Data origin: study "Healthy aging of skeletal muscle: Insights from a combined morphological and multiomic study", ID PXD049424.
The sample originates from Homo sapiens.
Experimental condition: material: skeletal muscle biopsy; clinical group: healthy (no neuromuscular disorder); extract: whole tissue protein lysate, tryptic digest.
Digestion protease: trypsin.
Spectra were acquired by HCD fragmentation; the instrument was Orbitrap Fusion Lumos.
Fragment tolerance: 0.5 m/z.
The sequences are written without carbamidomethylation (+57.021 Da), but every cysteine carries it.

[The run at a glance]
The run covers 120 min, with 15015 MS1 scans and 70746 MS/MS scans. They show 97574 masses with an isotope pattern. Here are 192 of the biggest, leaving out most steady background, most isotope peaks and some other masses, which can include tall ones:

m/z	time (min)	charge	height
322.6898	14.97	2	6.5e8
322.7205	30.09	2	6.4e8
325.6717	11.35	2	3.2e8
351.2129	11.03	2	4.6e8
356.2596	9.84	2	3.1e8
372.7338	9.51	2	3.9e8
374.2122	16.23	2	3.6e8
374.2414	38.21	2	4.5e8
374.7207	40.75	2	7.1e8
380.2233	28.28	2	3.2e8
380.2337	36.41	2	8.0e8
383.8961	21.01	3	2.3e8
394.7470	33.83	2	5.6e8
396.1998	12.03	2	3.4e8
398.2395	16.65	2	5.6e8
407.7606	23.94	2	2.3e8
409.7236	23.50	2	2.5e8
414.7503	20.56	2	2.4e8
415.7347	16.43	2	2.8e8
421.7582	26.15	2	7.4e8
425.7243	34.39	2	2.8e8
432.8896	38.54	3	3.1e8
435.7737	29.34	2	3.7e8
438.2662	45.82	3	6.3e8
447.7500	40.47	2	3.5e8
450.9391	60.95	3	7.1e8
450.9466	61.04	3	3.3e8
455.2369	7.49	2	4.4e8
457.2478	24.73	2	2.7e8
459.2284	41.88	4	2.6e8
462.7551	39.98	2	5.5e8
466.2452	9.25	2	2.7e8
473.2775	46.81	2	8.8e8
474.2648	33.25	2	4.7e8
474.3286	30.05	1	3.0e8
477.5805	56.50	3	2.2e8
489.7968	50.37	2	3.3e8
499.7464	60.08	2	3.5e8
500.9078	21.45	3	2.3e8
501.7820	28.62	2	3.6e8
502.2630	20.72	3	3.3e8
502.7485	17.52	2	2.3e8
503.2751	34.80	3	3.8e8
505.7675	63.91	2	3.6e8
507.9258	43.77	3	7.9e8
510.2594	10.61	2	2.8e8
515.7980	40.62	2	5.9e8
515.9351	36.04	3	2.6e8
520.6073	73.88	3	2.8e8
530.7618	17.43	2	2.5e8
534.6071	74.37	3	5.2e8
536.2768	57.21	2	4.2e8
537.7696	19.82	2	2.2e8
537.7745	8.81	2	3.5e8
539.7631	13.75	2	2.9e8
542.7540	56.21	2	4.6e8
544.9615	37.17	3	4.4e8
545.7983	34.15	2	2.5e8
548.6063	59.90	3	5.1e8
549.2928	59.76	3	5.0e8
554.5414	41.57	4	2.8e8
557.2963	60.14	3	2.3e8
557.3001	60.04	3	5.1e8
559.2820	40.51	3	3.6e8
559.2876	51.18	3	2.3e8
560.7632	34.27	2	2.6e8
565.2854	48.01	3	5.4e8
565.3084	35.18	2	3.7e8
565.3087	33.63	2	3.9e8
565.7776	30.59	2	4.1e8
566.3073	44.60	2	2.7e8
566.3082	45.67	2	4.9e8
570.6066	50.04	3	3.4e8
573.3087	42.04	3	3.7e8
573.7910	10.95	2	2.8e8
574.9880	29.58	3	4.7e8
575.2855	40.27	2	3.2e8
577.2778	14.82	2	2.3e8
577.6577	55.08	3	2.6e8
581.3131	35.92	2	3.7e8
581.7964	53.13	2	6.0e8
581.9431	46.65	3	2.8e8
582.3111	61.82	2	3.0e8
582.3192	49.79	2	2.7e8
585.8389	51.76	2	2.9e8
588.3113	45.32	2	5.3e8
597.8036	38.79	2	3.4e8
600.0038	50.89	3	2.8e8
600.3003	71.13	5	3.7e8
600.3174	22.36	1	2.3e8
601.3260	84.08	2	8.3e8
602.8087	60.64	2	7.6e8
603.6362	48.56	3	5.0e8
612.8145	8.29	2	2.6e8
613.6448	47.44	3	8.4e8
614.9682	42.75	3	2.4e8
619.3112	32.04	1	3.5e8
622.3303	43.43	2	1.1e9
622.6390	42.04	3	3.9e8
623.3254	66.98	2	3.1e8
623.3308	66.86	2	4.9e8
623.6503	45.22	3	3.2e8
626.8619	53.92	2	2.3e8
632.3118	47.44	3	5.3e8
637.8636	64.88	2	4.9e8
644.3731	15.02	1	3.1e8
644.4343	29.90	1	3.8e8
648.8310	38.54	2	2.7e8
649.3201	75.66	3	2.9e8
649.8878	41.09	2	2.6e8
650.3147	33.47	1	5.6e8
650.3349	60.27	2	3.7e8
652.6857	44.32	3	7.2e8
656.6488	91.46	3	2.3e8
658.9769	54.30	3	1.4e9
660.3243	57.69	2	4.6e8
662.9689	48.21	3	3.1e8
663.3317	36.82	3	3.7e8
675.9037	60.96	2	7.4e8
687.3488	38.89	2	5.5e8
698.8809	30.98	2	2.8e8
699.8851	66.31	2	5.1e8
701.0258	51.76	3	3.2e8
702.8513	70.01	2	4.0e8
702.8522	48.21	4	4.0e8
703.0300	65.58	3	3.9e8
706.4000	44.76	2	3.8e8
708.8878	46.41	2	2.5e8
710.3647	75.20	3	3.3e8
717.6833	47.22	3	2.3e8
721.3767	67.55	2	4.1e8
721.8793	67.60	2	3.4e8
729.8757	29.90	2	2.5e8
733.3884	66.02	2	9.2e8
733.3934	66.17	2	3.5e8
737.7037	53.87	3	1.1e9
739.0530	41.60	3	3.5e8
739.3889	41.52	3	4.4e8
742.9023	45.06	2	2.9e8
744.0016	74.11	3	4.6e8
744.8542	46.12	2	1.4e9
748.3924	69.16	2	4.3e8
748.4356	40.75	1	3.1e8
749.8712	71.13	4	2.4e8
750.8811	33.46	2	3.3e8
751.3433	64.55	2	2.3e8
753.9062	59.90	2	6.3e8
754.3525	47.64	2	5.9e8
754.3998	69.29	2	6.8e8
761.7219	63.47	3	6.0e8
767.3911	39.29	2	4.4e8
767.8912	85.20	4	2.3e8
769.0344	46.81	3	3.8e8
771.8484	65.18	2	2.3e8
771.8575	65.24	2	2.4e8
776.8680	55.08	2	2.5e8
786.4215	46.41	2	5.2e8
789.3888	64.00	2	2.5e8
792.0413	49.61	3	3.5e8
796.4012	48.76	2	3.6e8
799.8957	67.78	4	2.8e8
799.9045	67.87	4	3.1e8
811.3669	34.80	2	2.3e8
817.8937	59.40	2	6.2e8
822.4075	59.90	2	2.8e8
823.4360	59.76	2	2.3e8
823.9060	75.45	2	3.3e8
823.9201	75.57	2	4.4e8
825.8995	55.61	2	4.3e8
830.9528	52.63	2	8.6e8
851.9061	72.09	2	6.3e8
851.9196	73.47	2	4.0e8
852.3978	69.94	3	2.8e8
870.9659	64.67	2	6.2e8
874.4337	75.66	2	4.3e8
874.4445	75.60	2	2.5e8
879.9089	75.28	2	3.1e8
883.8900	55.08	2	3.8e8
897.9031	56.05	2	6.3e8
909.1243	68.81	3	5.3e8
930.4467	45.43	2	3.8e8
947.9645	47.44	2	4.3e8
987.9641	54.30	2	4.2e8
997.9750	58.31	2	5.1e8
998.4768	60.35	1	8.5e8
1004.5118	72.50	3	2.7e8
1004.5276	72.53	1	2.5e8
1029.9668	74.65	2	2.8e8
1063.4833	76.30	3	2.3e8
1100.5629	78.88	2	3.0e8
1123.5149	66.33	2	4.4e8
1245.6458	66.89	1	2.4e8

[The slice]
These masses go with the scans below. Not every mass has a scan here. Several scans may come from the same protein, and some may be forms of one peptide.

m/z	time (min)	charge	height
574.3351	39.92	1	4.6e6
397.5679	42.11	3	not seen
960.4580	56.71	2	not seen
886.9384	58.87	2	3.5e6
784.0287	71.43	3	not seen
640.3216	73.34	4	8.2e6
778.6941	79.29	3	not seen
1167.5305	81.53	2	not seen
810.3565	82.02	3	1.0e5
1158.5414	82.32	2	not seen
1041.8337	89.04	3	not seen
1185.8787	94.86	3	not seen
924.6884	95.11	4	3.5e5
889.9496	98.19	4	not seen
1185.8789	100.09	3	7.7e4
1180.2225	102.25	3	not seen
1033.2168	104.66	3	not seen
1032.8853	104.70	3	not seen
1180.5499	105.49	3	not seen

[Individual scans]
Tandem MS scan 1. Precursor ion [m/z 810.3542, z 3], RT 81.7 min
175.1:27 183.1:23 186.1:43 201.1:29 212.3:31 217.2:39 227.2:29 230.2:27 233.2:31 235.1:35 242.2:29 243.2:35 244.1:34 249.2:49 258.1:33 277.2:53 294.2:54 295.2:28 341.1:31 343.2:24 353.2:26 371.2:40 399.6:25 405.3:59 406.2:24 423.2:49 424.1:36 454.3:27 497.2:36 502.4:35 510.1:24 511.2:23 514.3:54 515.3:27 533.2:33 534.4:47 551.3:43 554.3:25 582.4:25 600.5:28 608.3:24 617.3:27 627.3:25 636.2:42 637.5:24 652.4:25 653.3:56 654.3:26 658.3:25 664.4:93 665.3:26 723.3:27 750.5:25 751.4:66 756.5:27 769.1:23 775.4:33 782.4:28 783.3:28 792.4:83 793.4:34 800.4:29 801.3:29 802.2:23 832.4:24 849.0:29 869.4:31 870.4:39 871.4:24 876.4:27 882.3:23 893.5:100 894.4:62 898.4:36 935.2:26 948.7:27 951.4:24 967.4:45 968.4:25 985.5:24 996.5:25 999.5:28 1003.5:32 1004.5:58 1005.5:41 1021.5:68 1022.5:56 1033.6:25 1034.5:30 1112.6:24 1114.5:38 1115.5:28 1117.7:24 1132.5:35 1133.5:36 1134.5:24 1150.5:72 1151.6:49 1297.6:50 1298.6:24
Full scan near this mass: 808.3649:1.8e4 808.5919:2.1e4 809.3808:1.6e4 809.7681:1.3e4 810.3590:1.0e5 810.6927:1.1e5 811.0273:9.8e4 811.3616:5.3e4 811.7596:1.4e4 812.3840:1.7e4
Putative peptide: AGGANS(ph)NVFSM(ox)FEQTQIQEFK (likely); else AGGANSNVFS(ph)M(ox)FEQTQIQEFK (unlikely)
Fragment matches for the leading candidate:
186.1  b3
212.3  y3++
294.2  y2
343.2  a5
353.2  b5-H2O
371.2  b5
423.2  y3
551.3  y4
554.3  b7-H3PO4
652.4  b7
653.3  b8-H3PO4
654.3  b8-H3PO4 M+1
664.4  y5
665.3  y5 M+1
723.3  a8 or y11++
751.4  b8
769.1  b14++
792.4  y6
793.4  y6 M+1
800.4  b9-H3PO4
893.5  y7
894.4  y7 M+1
898.4  b9
985.5  b10
1021.5  y8
1022.5  y8 M+1
1132.5  b11
1150.5  y9
1151.6  y9 M+1
1297.6  y10
1298.6  y10 M+1

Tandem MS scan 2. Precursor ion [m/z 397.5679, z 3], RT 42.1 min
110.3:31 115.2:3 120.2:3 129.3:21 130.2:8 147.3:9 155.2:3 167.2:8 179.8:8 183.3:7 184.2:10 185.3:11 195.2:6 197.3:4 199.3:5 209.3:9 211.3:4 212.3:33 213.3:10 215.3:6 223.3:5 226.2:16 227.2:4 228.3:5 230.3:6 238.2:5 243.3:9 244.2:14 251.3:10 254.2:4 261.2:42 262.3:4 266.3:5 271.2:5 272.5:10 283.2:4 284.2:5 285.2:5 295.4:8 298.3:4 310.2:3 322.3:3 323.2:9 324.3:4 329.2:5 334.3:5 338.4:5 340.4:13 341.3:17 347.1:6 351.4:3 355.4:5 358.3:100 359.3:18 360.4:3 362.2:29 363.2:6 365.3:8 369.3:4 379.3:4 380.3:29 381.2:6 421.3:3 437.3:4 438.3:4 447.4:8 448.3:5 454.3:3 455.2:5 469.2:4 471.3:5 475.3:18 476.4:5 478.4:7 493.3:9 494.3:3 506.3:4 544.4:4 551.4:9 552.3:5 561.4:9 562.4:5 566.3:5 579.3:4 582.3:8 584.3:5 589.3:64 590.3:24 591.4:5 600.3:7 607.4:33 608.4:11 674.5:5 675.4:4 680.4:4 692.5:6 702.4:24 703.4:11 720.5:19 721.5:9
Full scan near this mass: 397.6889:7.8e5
Putative peptide: ELHINLIPNK (confident)
Fragment matches:
110.3  imm H
147.3  y1
243.3  b2 or y2-H2O
244.2  y2-NH3
261.2  y2
358.3  y3
359.3  y3 M+1
362.2  b3-H2O
363.2  b3-H2O M+1
380.3  b3
381.2  b3 M+1
471.3  y4
493.3  b4
494.3  b4 M+1
589.3  b5-H2O
590.3  b5-H2O M+1
607.4  b5
608.4  b5 M+1
720.5  b6
721.5  b6 M+1

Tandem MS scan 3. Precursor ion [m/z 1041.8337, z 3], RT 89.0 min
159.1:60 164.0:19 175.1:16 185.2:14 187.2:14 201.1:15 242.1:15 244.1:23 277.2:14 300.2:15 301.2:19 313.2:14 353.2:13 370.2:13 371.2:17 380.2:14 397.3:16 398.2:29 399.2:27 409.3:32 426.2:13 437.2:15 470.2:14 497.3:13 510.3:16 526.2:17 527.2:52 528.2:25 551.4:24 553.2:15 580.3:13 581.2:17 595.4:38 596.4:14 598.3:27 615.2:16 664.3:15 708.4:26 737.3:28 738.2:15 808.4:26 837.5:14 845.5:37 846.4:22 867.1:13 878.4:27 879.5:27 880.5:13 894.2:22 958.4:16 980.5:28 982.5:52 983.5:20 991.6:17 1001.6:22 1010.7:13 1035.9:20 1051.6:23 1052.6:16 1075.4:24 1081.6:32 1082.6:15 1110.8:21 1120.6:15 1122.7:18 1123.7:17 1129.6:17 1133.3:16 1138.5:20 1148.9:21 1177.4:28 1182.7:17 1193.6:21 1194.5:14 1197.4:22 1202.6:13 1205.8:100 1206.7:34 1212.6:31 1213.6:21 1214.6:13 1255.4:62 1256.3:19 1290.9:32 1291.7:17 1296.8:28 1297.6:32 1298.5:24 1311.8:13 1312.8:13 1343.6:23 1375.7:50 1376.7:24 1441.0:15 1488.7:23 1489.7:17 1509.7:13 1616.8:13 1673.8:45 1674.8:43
Putative peptide: QDGNEAVGGFFSQIGQLYMVHHLWAYR (confident)
Fragment matches:
159.1  imm W
175.1  y1
244.1  b2
301.2  b3
409.3  y3
526.2  b5-H2O
527.2  b5-NH3
595.4  y4
596.4  y4 M+1
615.2  b6
708.4  y5
837.5  y13++
845.5  y6
846.4  y6 M+1
894.2  y14++
958.4  b10-NH3 or y15++
982.5  y7
983.5  y7 M+1
1001.6  y16++
1035.9  precursor-H2O+++
1075.4  y17++
1081.6  y8
1082.6  y8 M+1
1122.7  b11
1148.9  y18++
1177.4  y19++
1205.8  y20++
1212.6  y9
1213.6  y9 M+1
1255.4  y21++
1290.9  y22++
1375.7  y10
1376.7  y10 M+1
1441.0  y25++
1488.7  y11
1489.7  y11 M+1
1616.8  y12
1673.8  y13
1674.8  y13 M+1

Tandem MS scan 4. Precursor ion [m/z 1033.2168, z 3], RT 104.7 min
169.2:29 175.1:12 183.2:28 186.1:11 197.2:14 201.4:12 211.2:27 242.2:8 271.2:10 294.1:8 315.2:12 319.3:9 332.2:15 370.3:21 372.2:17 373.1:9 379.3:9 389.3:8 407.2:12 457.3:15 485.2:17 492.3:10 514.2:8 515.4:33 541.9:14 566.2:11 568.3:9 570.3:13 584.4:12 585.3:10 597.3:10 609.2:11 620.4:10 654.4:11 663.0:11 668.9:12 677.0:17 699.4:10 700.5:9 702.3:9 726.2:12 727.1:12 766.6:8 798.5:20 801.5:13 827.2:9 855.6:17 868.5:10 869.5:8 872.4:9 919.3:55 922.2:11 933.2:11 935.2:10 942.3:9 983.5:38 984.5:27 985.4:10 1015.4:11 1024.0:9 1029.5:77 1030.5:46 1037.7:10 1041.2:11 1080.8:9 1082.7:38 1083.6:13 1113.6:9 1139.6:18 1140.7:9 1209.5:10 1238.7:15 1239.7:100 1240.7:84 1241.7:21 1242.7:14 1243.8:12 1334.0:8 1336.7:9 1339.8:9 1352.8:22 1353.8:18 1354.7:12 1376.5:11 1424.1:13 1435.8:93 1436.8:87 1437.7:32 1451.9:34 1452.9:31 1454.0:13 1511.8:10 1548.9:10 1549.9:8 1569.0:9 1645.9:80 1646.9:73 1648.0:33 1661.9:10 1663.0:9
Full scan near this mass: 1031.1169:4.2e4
Putative peptide: YAHLVDVGQVGVNVPIPVPLPMFSFTGSR selected as M+1 (probable)
Fragment matches:
175.1  y1
319.3  y3
372.2  b3
457.3  a4
485.2  b4
492.3  b9++
515.4  y9++
541.9  b10++
570.3  b11++
584.4  b5
654.4  y6
677.0  b13++
699.4  b6
798.5  b7
801.5  y7
855.6  b8
983.5  b9
984.5  b9 M+1
1029.5  y9
1030.5  y9 M+1
1082.7  b10
1083.6  b10 M+1
1139.6  b11
1140.7  b11 M+1
1238.7  b12
1239.7  y11
1240.7  y11 M+1
1352.8  b13
1353.8  b13 M+1
1435.8  y13
1436.8  y13 M+1
1451.9  b14
1452.9  b14 M+1
1548.9  y14 or b15
1645.9  y15
1646.9  y15 M+1
1661.9  b16
1663.0  b16 M+1

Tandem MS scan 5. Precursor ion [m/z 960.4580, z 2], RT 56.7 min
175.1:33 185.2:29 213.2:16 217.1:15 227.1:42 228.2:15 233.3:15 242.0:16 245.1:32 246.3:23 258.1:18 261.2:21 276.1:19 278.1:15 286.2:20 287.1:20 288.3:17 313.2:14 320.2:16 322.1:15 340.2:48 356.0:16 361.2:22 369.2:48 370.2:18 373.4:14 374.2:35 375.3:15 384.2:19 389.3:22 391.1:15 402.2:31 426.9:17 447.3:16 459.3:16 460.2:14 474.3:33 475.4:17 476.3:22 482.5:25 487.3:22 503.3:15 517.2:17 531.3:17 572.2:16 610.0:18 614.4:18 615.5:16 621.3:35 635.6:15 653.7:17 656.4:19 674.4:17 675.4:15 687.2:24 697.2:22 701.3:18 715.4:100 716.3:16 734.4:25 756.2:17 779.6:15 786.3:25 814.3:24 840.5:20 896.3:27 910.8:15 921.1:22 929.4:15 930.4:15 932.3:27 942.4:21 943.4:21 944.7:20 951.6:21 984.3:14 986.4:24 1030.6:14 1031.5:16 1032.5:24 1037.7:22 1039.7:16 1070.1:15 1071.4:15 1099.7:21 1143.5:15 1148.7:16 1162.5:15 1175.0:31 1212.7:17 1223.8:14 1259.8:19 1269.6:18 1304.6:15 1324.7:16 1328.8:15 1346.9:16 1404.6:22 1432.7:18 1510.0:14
Putative peptide: no confident match

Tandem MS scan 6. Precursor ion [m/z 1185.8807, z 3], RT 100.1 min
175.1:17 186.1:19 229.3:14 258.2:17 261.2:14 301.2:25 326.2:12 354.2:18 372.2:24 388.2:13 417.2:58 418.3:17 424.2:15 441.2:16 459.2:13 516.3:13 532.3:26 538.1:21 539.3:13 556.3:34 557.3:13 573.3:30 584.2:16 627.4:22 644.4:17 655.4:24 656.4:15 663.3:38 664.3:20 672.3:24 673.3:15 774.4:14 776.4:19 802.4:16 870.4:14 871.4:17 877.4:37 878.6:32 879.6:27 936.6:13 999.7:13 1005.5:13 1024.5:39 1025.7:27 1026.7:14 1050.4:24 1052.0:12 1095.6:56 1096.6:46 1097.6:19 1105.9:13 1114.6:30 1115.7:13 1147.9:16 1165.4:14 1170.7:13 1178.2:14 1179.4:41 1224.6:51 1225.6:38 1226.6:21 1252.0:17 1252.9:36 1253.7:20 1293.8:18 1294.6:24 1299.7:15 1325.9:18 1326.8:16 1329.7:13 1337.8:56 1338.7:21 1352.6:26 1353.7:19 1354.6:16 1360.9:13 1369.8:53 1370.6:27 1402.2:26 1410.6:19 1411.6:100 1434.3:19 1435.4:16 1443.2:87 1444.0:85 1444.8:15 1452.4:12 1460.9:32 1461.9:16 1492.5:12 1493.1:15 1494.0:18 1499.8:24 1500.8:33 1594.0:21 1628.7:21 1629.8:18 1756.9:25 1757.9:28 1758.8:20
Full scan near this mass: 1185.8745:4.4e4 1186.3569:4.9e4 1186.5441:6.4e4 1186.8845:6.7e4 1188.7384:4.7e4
Putative peptide: AGGAN(deam)SNVFSM(ox)FEQTQIQEFKEAFTIMDQNR (likely)
Fragment matches:
175.1  y1
186.1  b3
354.2  b5-H2O
372.2  b5
417.2  y3
418.3  y3 M+1
441.2  b6-H2O
459.2  b6
532.3  y4
556.3  b7-NH3
557.3  b7-NH3 M+1
573.3  b7
644.4  a8
663.3  y5
664.3  y5 M+1
672.3  b8
776.4  y6
802.4  b9-NH3
877.4  y7
999.7  y16++
1024.5  y8
1025.7  y8 M+1
1095.6  y9
1096.6  y9 M+1
1224.6  y10
1225.6  y10 M+1
1325.9  y21++
1329.7  b13
1352.6  y11
1353.7  y11 M+1
1492.5  y24++
1499.8  y12
1628.7  y13
1629.8  y13 M+1
1756.9  y14
1757.9  y14 M+1

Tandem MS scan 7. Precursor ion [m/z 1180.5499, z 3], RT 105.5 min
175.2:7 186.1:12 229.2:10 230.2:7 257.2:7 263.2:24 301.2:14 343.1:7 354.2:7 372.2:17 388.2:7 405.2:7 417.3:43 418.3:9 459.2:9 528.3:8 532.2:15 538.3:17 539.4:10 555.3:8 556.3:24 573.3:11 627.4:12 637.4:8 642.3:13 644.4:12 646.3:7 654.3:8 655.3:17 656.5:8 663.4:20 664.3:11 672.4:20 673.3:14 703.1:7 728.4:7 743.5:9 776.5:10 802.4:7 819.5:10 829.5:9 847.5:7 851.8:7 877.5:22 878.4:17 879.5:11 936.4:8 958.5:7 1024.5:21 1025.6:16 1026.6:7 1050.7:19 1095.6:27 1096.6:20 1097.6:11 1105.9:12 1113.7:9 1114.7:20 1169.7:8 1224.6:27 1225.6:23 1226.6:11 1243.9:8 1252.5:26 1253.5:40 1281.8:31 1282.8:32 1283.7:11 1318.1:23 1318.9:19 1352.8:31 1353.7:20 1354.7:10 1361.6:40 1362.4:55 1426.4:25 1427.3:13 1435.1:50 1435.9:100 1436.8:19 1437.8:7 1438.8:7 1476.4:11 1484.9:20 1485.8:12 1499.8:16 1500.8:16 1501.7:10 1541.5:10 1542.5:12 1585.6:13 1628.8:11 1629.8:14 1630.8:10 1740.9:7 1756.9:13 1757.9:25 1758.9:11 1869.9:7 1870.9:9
Putative peptide: AGGAN(deam)SNVFSMFEQTQIQEFKEAFTIMDQNR (confident)
Fragment matches:
175.2  y1
186.1  b3
229.2  a4
257.2  b4
354.2  b5-H2O
372.2  b5
417.3  y3
418.3  y3 M+1
459.2  b6
532.2  y4
555.3  b7-H2O
556.3  b7-NH3
573.3  b7
644.4  a8
646.3  y5-NH3
654.3  b8-H2O
655.3  b8-NH3
656.5  b8-NH3 M+1
663.4  y5
664.3  y5 M+1
672.4  b8
776.5  y6
802.4  b9-NH3
819.5  b9
877.5  y7
1024.5  y8
1025.6  y8 M+1
1095.6  y9
1096.6  y9 M+1
1169.7  y19-H2O++
1224.6  y10
1225.6  y10 M+1
1252.5  y20++
1318.1  y21++
1352.8  y11
1353.7  y11 M+1
1361.6  y22++
1435.1  y23++
1499.8  y12
1500.8  y12 M+1
1541.5  y25++
1628.8  y13
1756.9  y14
1869.9  y15
1870.9  y15 M+1

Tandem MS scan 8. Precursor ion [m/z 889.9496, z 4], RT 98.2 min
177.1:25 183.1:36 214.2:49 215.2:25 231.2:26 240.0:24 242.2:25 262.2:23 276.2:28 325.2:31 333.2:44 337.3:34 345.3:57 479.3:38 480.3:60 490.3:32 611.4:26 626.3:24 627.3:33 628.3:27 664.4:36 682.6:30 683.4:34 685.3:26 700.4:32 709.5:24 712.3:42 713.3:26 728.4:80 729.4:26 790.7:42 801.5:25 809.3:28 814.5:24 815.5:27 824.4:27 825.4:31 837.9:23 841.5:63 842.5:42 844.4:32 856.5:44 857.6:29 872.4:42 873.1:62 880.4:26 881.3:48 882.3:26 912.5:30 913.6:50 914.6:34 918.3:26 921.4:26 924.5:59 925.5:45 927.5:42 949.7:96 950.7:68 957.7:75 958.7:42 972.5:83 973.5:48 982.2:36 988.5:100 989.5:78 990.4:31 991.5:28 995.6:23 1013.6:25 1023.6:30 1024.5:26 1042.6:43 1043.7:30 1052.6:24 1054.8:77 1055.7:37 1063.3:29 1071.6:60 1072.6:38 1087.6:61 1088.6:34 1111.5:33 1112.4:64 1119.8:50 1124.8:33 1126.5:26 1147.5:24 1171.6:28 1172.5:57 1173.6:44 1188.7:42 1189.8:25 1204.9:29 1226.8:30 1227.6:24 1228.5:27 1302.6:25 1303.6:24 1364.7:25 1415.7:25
Putative peptide: VNVKN(deam)EEIDEMIKEAPGPINFTVFLTM(ox)FGEK (possible); else VNVKN(deam)EEIDEMIKEAP(ox)GPINFTVFLTMFGEK (unlikely)
Fragment matches for the leading candidate:
214.2  b2
276.2  y2
333.2  y3
480.3  y4
627.3  y5
685.3  b6
728.4  y6
729.4  y6 M+1
814.5  b7
824.4  b22+++ or y7-NH3
841.5  y7
842.5  y7 M+1
872.4  b15++
921.4  b16++
927.5  b8
949.7  b17++
988.5  y8
989.5  y8 M+1
1042.6  b9
1043.7  b9 M+1
1054.8  b19++
1071.6  y19++
1087.6  y9
1088.6  y9 M+1
1111.5  b20++
1171.6  b10
1188.7  y10
1189.8  y10 M+1
1302.6  b11
1303.6  b11 M+1
1415.7  b12

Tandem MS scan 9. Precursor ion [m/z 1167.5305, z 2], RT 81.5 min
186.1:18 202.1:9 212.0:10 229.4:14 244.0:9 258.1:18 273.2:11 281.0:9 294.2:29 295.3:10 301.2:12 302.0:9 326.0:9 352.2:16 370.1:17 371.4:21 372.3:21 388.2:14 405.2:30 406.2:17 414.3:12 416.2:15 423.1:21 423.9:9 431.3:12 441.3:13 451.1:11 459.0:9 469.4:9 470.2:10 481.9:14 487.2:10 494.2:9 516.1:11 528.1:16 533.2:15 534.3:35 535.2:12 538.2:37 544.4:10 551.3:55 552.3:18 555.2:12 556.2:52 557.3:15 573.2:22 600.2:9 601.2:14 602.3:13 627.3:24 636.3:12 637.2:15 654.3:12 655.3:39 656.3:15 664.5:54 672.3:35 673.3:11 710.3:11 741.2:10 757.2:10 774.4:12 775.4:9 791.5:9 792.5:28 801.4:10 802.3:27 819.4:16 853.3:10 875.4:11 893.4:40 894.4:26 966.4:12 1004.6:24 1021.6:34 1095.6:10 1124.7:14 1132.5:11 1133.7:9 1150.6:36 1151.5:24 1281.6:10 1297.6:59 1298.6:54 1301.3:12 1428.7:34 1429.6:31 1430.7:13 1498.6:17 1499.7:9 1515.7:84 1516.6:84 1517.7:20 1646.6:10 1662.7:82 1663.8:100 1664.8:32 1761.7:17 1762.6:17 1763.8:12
Against scan 7, the neutral mass is about 1205.58 Da lighter. Recurring here: that scan's b3, b7, b8 and b9. Shifted by that mass: that scan's y12 to 294.2 (y2 here), y13 to 423.1 (y3 here), y14 to 551.3 (y4 here), y15 to 664.5 (y5 here).
Putative peptide: AGGAN(deam)SNVFSMFEQTQIQEFK (likely); else AGGANSN(deam)VFSMFEQTQIQEFK (unlikely)
Fragment matches for the leading candidate:
186.1  b3
294.2  y2
405.2  y3-H2O
423.1  y3
441.3  b6-H2O
533.2  y4-H2O
534.3  y4-NH3
535.2  y4-NH3 M+1
551.3  y4
552.3  y4 M+1
555.2  b7-H2O
556.2  b7-NH3
557.3  b7-NH3 M+1
573.2  b7
654.3  b8-H2O
655.3  b8-NH3
656.3  b8-NH3 M+1
664.5  y5
672.3  b8
673.3  b8 M+1
791.5  a9
792.5  y6
801.4  b9-H2O
802.3  b9-NH3
819.4  b9
875.4  y7-H2O
893.4  y7
894.4  y7 M+1
1021.6  y8
1150.6  y9
1151.5  y9 M+1
1297.6  y10
1298.6  y10 M+1
1428.7  y11
1429.6  y11 M+1
1515.7  y12
1516.6  y12 M+1
1662.7  y13
1663.8  y13 M+1
1761.7  y14
1762.6  y14 M+1

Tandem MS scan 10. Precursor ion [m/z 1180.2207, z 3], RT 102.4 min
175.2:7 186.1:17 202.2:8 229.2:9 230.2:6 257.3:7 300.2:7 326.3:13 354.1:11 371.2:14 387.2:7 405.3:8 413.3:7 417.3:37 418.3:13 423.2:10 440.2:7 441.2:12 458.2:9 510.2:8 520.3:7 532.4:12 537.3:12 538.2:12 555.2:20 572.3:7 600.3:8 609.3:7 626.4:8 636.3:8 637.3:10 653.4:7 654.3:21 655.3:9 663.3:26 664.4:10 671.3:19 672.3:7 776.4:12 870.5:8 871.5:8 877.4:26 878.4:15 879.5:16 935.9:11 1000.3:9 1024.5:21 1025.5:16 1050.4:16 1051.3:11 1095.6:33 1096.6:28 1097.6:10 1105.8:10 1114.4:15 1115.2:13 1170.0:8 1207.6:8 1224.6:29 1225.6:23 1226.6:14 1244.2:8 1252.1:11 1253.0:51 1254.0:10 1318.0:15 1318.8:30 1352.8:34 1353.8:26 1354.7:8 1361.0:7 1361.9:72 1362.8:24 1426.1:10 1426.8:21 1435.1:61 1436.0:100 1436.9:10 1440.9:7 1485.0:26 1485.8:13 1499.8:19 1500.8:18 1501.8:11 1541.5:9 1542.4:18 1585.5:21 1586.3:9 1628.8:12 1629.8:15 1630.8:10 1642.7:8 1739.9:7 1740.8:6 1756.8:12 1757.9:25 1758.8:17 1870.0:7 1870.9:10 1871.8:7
Relative to scan 7, this peptide measures about 0.99 Da lighter. Shared peaks include that scan's y12, y13, y14, y15, y20++, y21++, y23++ and y25++.
Putative peptide: AGGANSNVFSMFEQTQIQEFKEAFTIMDQNR (confident)
Fragment matches:
175.2  y1
186.1  b3
229.2  a4
257.3  b4
354.1  b5-NH3
371.2  b5
417.3  y3
418.3  y3 M+1
440.2  b6-H2O
441.2  b6-NH3
458.2  b6
532.4  y4
555.2  b7-NH3
572.3  b7
653.4  b8-H2O
654.3  b8-NH3
655.3  b8-NH3 M+1
663.3  y5
664.4  y5 M+1
671.3  b8
672.3  b8 M+1
776.4  y6
877.4  y7
878.4  y7 M+1
935.9  y15++
1024.5  y8
1025.5  y8 M+1
1050.4  y17++
1095.6  y9
1096.6  y9 M+1
1114.4  y18++
1207.6  y10-NH3
1224.6  y10
1225.6  y10 M+1
1252.1  y20++
1318.0  y21++
1352.8  y11
1353.8  y11 M+1
1361.0  y22++
1435.1  y23++
1499.8  y12
1500.8  y12 M+1
1541.5  y25++
1628.8  y13
1629.8  y13 M+1
1739.9  y14-NH3
1740.8  y14-NH3 M+1
1756.8  y14
1870.0  y15
1870.9  y15 M+1

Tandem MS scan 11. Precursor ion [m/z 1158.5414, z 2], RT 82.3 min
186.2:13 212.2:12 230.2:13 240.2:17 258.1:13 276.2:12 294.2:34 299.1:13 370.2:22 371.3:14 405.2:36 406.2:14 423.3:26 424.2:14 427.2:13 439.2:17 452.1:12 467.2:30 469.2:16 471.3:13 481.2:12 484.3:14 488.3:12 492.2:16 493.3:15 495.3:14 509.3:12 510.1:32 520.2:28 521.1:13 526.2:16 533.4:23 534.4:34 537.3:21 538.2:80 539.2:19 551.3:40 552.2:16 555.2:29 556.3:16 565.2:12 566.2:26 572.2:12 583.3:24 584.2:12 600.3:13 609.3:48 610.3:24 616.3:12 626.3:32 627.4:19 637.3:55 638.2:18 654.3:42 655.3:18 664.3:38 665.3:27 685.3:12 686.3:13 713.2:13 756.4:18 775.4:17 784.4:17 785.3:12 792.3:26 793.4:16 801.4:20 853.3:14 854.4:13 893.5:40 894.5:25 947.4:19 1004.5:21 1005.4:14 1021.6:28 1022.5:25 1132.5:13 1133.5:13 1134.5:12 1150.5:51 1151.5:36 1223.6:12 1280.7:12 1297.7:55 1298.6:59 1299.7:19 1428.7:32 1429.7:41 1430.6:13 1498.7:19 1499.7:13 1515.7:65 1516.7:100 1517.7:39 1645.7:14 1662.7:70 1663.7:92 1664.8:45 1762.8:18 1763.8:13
Putative peptide: AGGANSN(-nh3)VFSMFEQTQIQEFK (possible); else AGGAN(-nh3)SNVFSMFEQTQIQEFK (unlikely)
Fragment matches for the leading candidate:
186.2  b3
276.2  y2-H2O
294.2  y2
405.2  y3-H2O
423.3  y3
537.3  b7-H2O
538.2  b7-NH3
539.2  b7-NH3 M+1
551.3  y4
552.2  y4 M+1
555.2  b7
626.3  a8
637.3  b8-NH3
638.2  b8-NH3 M+1
654.3  b8
655.3  b8 M+1
664.3  y5
775.4  y6-NH3
792.3  y6
793.4  y6 M+1
801.4  b9
893.5  y7
894.5  y7 M+1
1004.5  y8-NH3
1005.4  y8-NH3 M+1
1021.6  y8
1132.5  y9-H2O
1133.5  y9-NH3
1134.5  y9-NH3 M+1
1150.5  y9
1151.5  y9 M+1
1297.7  y10
1428.7  y11
1498.7  y12-NH3
1499.7  y12-NH3 M+1
1515.7  y12
1645.7  y13-NH3
1662.7  y13

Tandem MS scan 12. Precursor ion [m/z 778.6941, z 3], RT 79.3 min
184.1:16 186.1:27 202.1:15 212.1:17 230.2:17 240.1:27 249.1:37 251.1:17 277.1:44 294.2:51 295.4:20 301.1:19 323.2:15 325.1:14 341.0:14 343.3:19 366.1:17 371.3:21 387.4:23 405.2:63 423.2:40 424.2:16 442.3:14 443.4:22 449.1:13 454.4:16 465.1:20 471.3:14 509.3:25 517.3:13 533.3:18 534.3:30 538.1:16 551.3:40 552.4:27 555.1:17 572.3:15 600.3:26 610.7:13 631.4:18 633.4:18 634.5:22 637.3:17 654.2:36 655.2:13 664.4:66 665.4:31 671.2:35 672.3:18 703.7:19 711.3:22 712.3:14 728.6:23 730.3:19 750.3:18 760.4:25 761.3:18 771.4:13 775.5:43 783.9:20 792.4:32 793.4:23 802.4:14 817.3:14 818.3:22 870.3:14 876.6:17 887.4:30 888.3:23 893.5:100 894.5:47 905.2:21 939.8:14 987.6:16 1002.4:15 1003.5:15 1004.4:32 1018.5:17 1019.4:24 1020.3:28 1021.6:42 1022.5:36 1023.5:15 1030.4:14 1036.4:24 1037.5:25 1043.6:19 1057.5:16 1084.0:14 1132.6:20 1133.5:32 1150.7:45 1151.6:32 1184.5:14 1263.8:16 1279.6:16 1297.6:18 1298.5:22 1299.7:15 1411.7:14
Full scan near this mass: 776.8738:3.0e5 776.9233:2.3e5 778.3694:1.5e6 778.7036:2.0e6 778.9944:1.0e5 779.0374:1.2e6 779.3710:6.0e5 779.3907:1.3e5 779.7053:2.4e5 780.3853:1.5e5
Putative peptide: AGGANSNVFSMFEQTQIQEFK selected as M+1 (unlikely); else AGGANSN(deam)VFSMFEQTQIQEFK (unlikely); else AGGAN(deam)SNVFSMFEQTQIQEFK (unlikely)
Fragment matches for the leading candidate:
186.1  b3
212.1  y3++
294.2  y2
405.2  y3-H2O
423.2  y3
424.2  y3 M+1
533.3  y4-H2O
534.3  y4-NH3
551.3  y4
572.3  b7
664.4  y5
665.4  y5 M+1
671.2  b8
672.3  b8 M+1
771.4  b15++
792.4  y6
818.3  b9
887.4  b10-H2O
893.5  y7
894.5  y7 M+1
1018.5  b11-H2O
1021.6  y8
1036.4  b11
1132.6  y9-H2O
1133.5  y9-NH3
1150.7  y9
1151.6  y9 M+1
1297.6  y10
1411.7  y11-NH3

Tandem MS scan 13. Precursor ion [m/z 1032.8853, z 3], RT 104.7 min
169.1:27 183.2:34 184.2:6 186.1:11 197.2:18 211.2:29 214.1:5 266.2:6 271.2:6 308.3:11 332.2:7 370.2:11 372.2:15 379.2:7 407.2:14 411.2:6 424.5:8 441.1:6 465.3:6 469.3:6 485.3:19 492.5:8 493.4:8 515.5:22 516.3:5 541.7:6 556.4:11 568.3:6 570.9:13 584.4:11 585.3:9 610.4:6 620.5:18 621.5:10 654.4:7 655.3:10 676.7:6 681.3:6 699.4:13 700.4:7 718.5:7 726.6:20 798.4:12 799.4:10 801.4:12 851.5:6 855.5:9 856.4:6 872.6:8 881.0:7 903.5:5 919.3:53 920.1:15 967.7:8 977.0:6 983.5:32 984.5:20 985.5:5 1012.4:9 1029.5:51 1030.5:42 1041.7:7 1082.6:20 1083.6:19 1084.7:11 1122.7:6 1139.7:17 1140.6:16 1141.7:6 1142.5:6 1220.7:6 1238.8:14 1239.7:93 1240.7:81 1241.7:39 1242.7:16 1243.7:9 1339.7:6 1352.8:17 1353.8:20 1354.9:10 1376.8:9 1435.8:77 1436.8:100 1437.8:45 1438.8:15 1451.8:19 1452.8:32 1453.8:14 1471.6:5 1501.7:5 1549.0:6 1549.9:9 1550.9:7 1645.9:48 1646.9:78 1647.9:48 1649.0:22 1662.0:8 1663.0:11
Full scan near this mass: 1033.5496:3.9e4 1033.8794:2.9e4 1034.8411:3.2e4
Putative peptide: YAHLVDVGQVGVNVPIPVPLPMFSFTGSR (confident)
Fragment matches:
372.2  b3
485.3  b4
492.5  b9++
515.5  y9++
556.4  a5
584.4  b5
654.4  y6
681.3  b6-H2O
699.4  b6
700.4  b6 M+1
718.5  y13++
726.6  b14++
798.4  b7
801.4  y7
855.5  b8
856.4  b8 M+1
983.5  b9
984.5  b9 M+1
1029.5  y9
1030.5  y9 M+1
1082.6  b10
1122.7  b11-NH3
1139.7  b11
1220.7  b12-H2O
1238.8  b12
1239.7  y11
1240.7  y11 M+1
1352.8  b13
1435.8  y13
1451.8  b14
1452.8  b28-H2O++
1645.9  y15
1662.0  b16

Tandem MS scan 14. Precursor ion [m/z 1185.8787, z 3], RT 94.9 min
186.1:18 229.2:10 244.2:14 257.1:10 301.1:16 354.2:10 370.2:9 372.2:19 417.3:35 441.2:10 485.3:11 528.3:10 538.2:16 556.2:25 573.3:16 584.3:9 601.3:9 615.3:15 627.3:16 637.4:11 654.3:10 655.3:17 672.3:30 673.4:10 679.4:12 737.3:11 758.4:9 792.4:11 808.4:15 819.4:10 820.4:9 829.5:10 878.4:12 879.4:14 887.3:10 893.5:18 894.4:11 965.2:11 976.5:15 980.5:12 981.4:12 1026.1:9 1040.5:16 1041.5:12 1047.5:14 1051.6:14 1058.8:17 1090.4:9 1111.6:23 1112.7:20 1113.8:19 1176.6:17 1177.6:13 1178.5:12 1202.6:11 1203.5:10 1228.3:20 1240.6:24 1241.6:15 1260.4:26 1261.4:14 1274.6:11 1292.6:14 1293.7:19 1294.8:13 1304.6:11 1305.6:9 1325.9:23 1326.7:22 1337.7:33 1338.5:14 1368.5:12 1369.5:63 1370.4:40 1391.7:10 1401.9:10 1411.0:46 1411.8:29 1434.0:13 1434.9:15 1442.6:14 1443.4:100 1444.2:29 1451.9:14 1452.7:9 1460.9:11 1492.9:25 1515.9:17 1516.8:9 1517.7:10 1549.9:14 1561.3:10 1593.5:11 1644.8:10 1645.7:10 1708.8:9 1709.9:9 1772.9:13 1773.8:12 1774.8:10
Relative to scan 7, the neutral mass is about 15.99 Da heavier. Shared peaks include that scan's b3, b4, b5, b7, b8, b9 and y3. Shifted by that mass: that scan's y5 to 679.4, y6 to 792.4, y7 to 893.5, y8 to 1040.5, y9 to 1111.6.
Putative peptide: AGGAN(deam)SNVFSMFEQTQIQEFKEAFTIM(ox)DQNR (likely); else AGGANSN(deam)VFSMFEQTQIQEFKEAFTIM(ox)DQNR (unlikely)
Fragment matches for the leading candidate:
186.1  b3
229.2  a4
257.1  b4
354.2  b5-H2O
372.2  b5
417.3  y3
441.2  b6-H2O
556.2  b7-NH3 or y9++
573.3  b7
655.3  b8-NH3
672.3  b8
673.4  b8 M+1
679.4  y5
758.4  y12++
792.4  y6
819.4  b9
893.5  y7
894.4  y7 M+1
1040.5  y8
1041.5  y8 M+1
1111.6  y9
1240.6  y10
1241.6  y10 M+1
1260.4  y20++
1325.9  y21++
1369.5  y22++
1515.9  y12
1516.8  y12 M+1
1561.3  b28-H2O++
1644.8  y13
1645.7  y13 M+1
1772.9  y14
1773.8  y14 M+1

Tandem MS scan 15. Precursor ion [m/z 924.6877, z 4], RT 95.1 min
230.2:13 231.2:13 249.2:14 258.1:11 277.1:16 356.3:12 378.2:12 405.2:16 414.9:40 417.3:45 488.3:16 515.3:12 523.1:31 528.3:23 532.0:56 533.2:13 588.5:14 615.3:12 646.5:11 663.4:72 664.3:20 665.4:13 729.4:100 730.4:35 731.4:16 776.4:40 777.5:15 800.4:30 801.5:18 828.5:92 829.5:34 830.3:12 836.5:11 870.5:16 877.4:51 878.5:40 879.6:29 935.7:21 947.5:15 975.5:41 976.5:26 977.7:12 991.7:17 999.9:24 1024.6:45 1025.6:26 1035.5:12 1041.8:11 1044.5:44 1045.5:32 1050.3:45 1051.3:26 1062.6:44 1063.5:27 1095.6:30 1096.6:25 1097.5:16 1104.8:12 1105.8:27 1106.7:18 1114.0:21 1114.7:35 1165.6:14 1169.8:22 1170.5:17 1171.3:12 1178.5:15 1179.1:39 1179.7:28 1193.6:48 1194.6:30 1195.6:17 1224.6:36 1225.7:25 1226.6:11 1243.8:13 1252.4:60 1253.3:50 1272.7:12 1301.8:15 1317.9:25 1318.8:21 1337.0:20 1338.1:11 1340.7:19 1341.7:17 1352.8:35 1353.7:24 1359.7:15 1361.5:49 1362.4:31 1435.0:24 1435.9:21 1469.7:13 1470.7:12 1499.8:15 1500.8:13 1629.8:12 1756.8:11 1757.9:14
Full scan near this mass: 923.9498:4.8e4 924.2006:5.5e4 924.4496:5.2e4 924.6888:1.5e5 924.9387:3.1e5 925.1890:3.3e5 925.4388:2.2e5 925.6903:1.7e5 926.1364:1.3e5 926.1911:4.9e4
Compared with scan 7, the neutral mass is about 156.09 Da heavier. Recurring here: that scan's y10, y11, y12, y14, y20++, y21++, y22++ and y23++. Moved by the same mass: that scan's b5 to 528.3 (b6 here), b6 to 615.3 (b7 here), b7 to 729.4 (b8 here), b8 to 828.5 (b9 here), b9 to 975.5 (b10 here).
Putative peptide: RAGGAN(deam)SNVFSMFEQTQIQEFKEAFTIMDQNR (probable)
Fragment matches:
414.9  b9++
417.3  y3
488.3  b10++
515.3  y4-NH3
528.3  b6
532.0  b11++
615.3  b7
663.4  y5
664.3  y5 M+1
729.4  b8
730.4  b8 M+1
776.4  y6
777.5  y6 M+1
800.4  a9
828.5  b9
829.5  b9 M+1
877.4  y7
935.7  y15++
947.5  a10
975.5  b10
976.5  b10 M+1
999.9  y16++
1024.6  y8
1025.6  y8 M+1
1044.5  b11-H2O
1045.5  b11-H2O M+1
1050.3  y17++
1062.6  b11
1063.5  b11 M+1
1095.6  y9
1096.6  y9 M+1
1114.0  y18++
1165.6  a12
1169.8  y19-H2O++
1178.5  y19++
1193.6  b12
1194.6  b12 M+1
1224.6  y10
1225.7  y10 M+1
1252.4  y20++
1317.9  y21++
1337.0  b24++
1340.7  b13
1341.7  b13 M+1
1352.8  y11
1353.7  y11 M+1
1361.5  y22++
1435.0  y23++
1469.7  b14
1470.7  b14 M+1
1499.8  y12
1500.8  y12 M+1
1756.8  y14
1757.9  y14 M+1

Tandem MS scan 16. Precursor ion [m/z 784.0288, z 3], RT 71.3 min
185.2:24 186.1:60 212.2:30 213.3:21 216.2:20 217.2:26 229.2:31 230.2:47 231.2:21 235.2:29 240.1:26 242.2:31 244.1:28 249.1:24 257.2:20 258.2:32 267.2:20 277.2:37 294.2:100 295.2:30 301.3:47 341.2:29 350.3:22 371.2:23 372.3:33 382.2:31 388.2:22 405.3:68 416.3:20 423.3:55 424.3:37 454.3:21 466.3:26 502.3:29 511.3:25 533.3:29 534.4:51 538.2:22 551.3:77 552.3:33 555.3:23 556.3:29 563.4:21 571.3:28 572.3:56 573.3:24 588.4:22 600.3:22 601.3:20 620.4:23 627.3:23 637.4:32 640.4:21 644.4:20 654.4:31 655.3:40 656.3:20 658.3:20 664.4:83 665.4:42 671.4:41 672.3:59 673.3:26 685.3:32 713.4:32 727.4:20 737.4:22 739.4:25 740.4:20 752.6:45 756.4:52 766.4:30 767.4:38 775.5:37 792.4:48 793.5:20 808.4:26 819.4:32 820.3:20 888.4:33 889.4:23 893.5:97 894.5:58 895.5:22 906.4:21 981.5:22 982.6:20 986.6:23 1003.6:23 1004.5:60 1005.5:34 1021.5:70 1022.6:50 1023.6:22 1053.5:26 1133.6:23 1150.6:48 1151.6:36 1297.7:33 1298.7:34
Putative peptide: AGGAN(deam)SNVFSM(ox)FEQTQIQEFK (possible); else AGGANSN(deam)VFSM(ox)FEQTQIQEFK (possible)
Fragment matches for the leading candidate:
186.1  b3
212.2  y3++
257.2  b4
294.2  y2
372.3  b5
423.3  y3
511.3  y8++
533.3  y4-H2O
551.3  y4
552.3  y4 M+1
555.3  b7-H2O
640.4  y10-H2O++
644.4  a8
664.4  y5
672.3  b8
673.3  b8 M+1
766.4  y12++
792.4  y6
793.5  y6 M+1
819.4  b9
820.3  b9 M+1
893.5  y7
894.5  y7 M+1
906.4  b10
1003.6  y8-H2O
1021.5  y8
1022.6  y8 M+1
1053.5  b11
1133.6  y9-NH3
1150.6  y9
1151.6  y9 M+1
1297.7  y10
1298.7  y10 M+1

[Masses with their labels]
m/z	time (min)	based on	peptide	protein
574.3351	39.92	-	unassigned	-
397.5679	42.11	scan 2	ELHINLIPNK	HSP90AA1 (or a close relative)
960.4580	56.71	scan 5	unassigned	-
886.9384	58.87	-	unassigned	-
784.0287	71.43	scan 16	AGGAN(deam)SNVFSM(ox)FEQTQIQEFK (site uncertain)	MYL2
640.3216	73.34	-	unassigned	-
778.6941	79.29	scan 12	AGGANSNVFSMFEQTQIQEFK selected as M+1 (only a guess)	MYL2, if the peptide is right
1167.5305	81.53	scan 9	AGGAN(deam)SNVFSMFEQTQIQEFK (uncertain)	MYL2, if the peptide is right
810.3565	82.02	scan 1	AGGANS(ph)NVFSM(ox)FEQTQIQEFK (site uncertain)	MYL2
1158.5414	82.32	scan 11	AGGANSN(-nh3)VFSMFEQTQIQEFK (only a guess)	MYL2, if the peptide is right
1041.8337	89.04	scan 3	QDGNEAVGGFFSQIGQLYMVHHLWAYR	NIPSNAP2
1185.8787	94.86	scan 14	AGGAN(deam)SNVFSMFEQTQIQEFKEAFTIM(ox)DQNR (site uncertain)	MYL2
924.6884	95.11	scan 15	RAGGAN(deam)SNVFSMFEQTQIQEFKEAFTIMDQNR	MYL2
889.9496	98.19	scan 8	VNVKN(deam)EEIDEMIKEAPGPINFTVFLTM(ox)FGEK (site uncertain)	MYL2
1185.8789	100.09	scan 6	AGGAN(deam)SNVFSM(ox)FEQTQIQEFKEAFTIMDQNR (uncertain)	MYL2, if the peptide is right
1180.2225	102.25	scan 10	AGGANSNVFSMFEQTQIQEFKEAFTIMDQNR	MYL2
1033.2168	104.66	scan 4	YAHLVDVGQVGVNVPIPVPLPMFSFTGSR selected as M+1	ALDH6A1
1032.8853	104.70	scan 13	YAHLVDVGQVGVNVPIPVPLPMFSFTGSR	ALDH6A1
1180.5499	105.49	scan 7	AGGAN(deam)SNVFSMFEQTQIQEFKEAFTIMDQNR	MYL2

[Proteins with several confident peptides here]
- Scans 1, 7, 8, 10, 14, 15 and 16: 4 peptides of Myosin regulatory light chain 2, ventricular/cardiac muscle isoform (MYL2, P10916). These scans cover residues 9-40 and 59-89 of its 166 residues. Scans 6, 9, 11 and 12 may belong here too.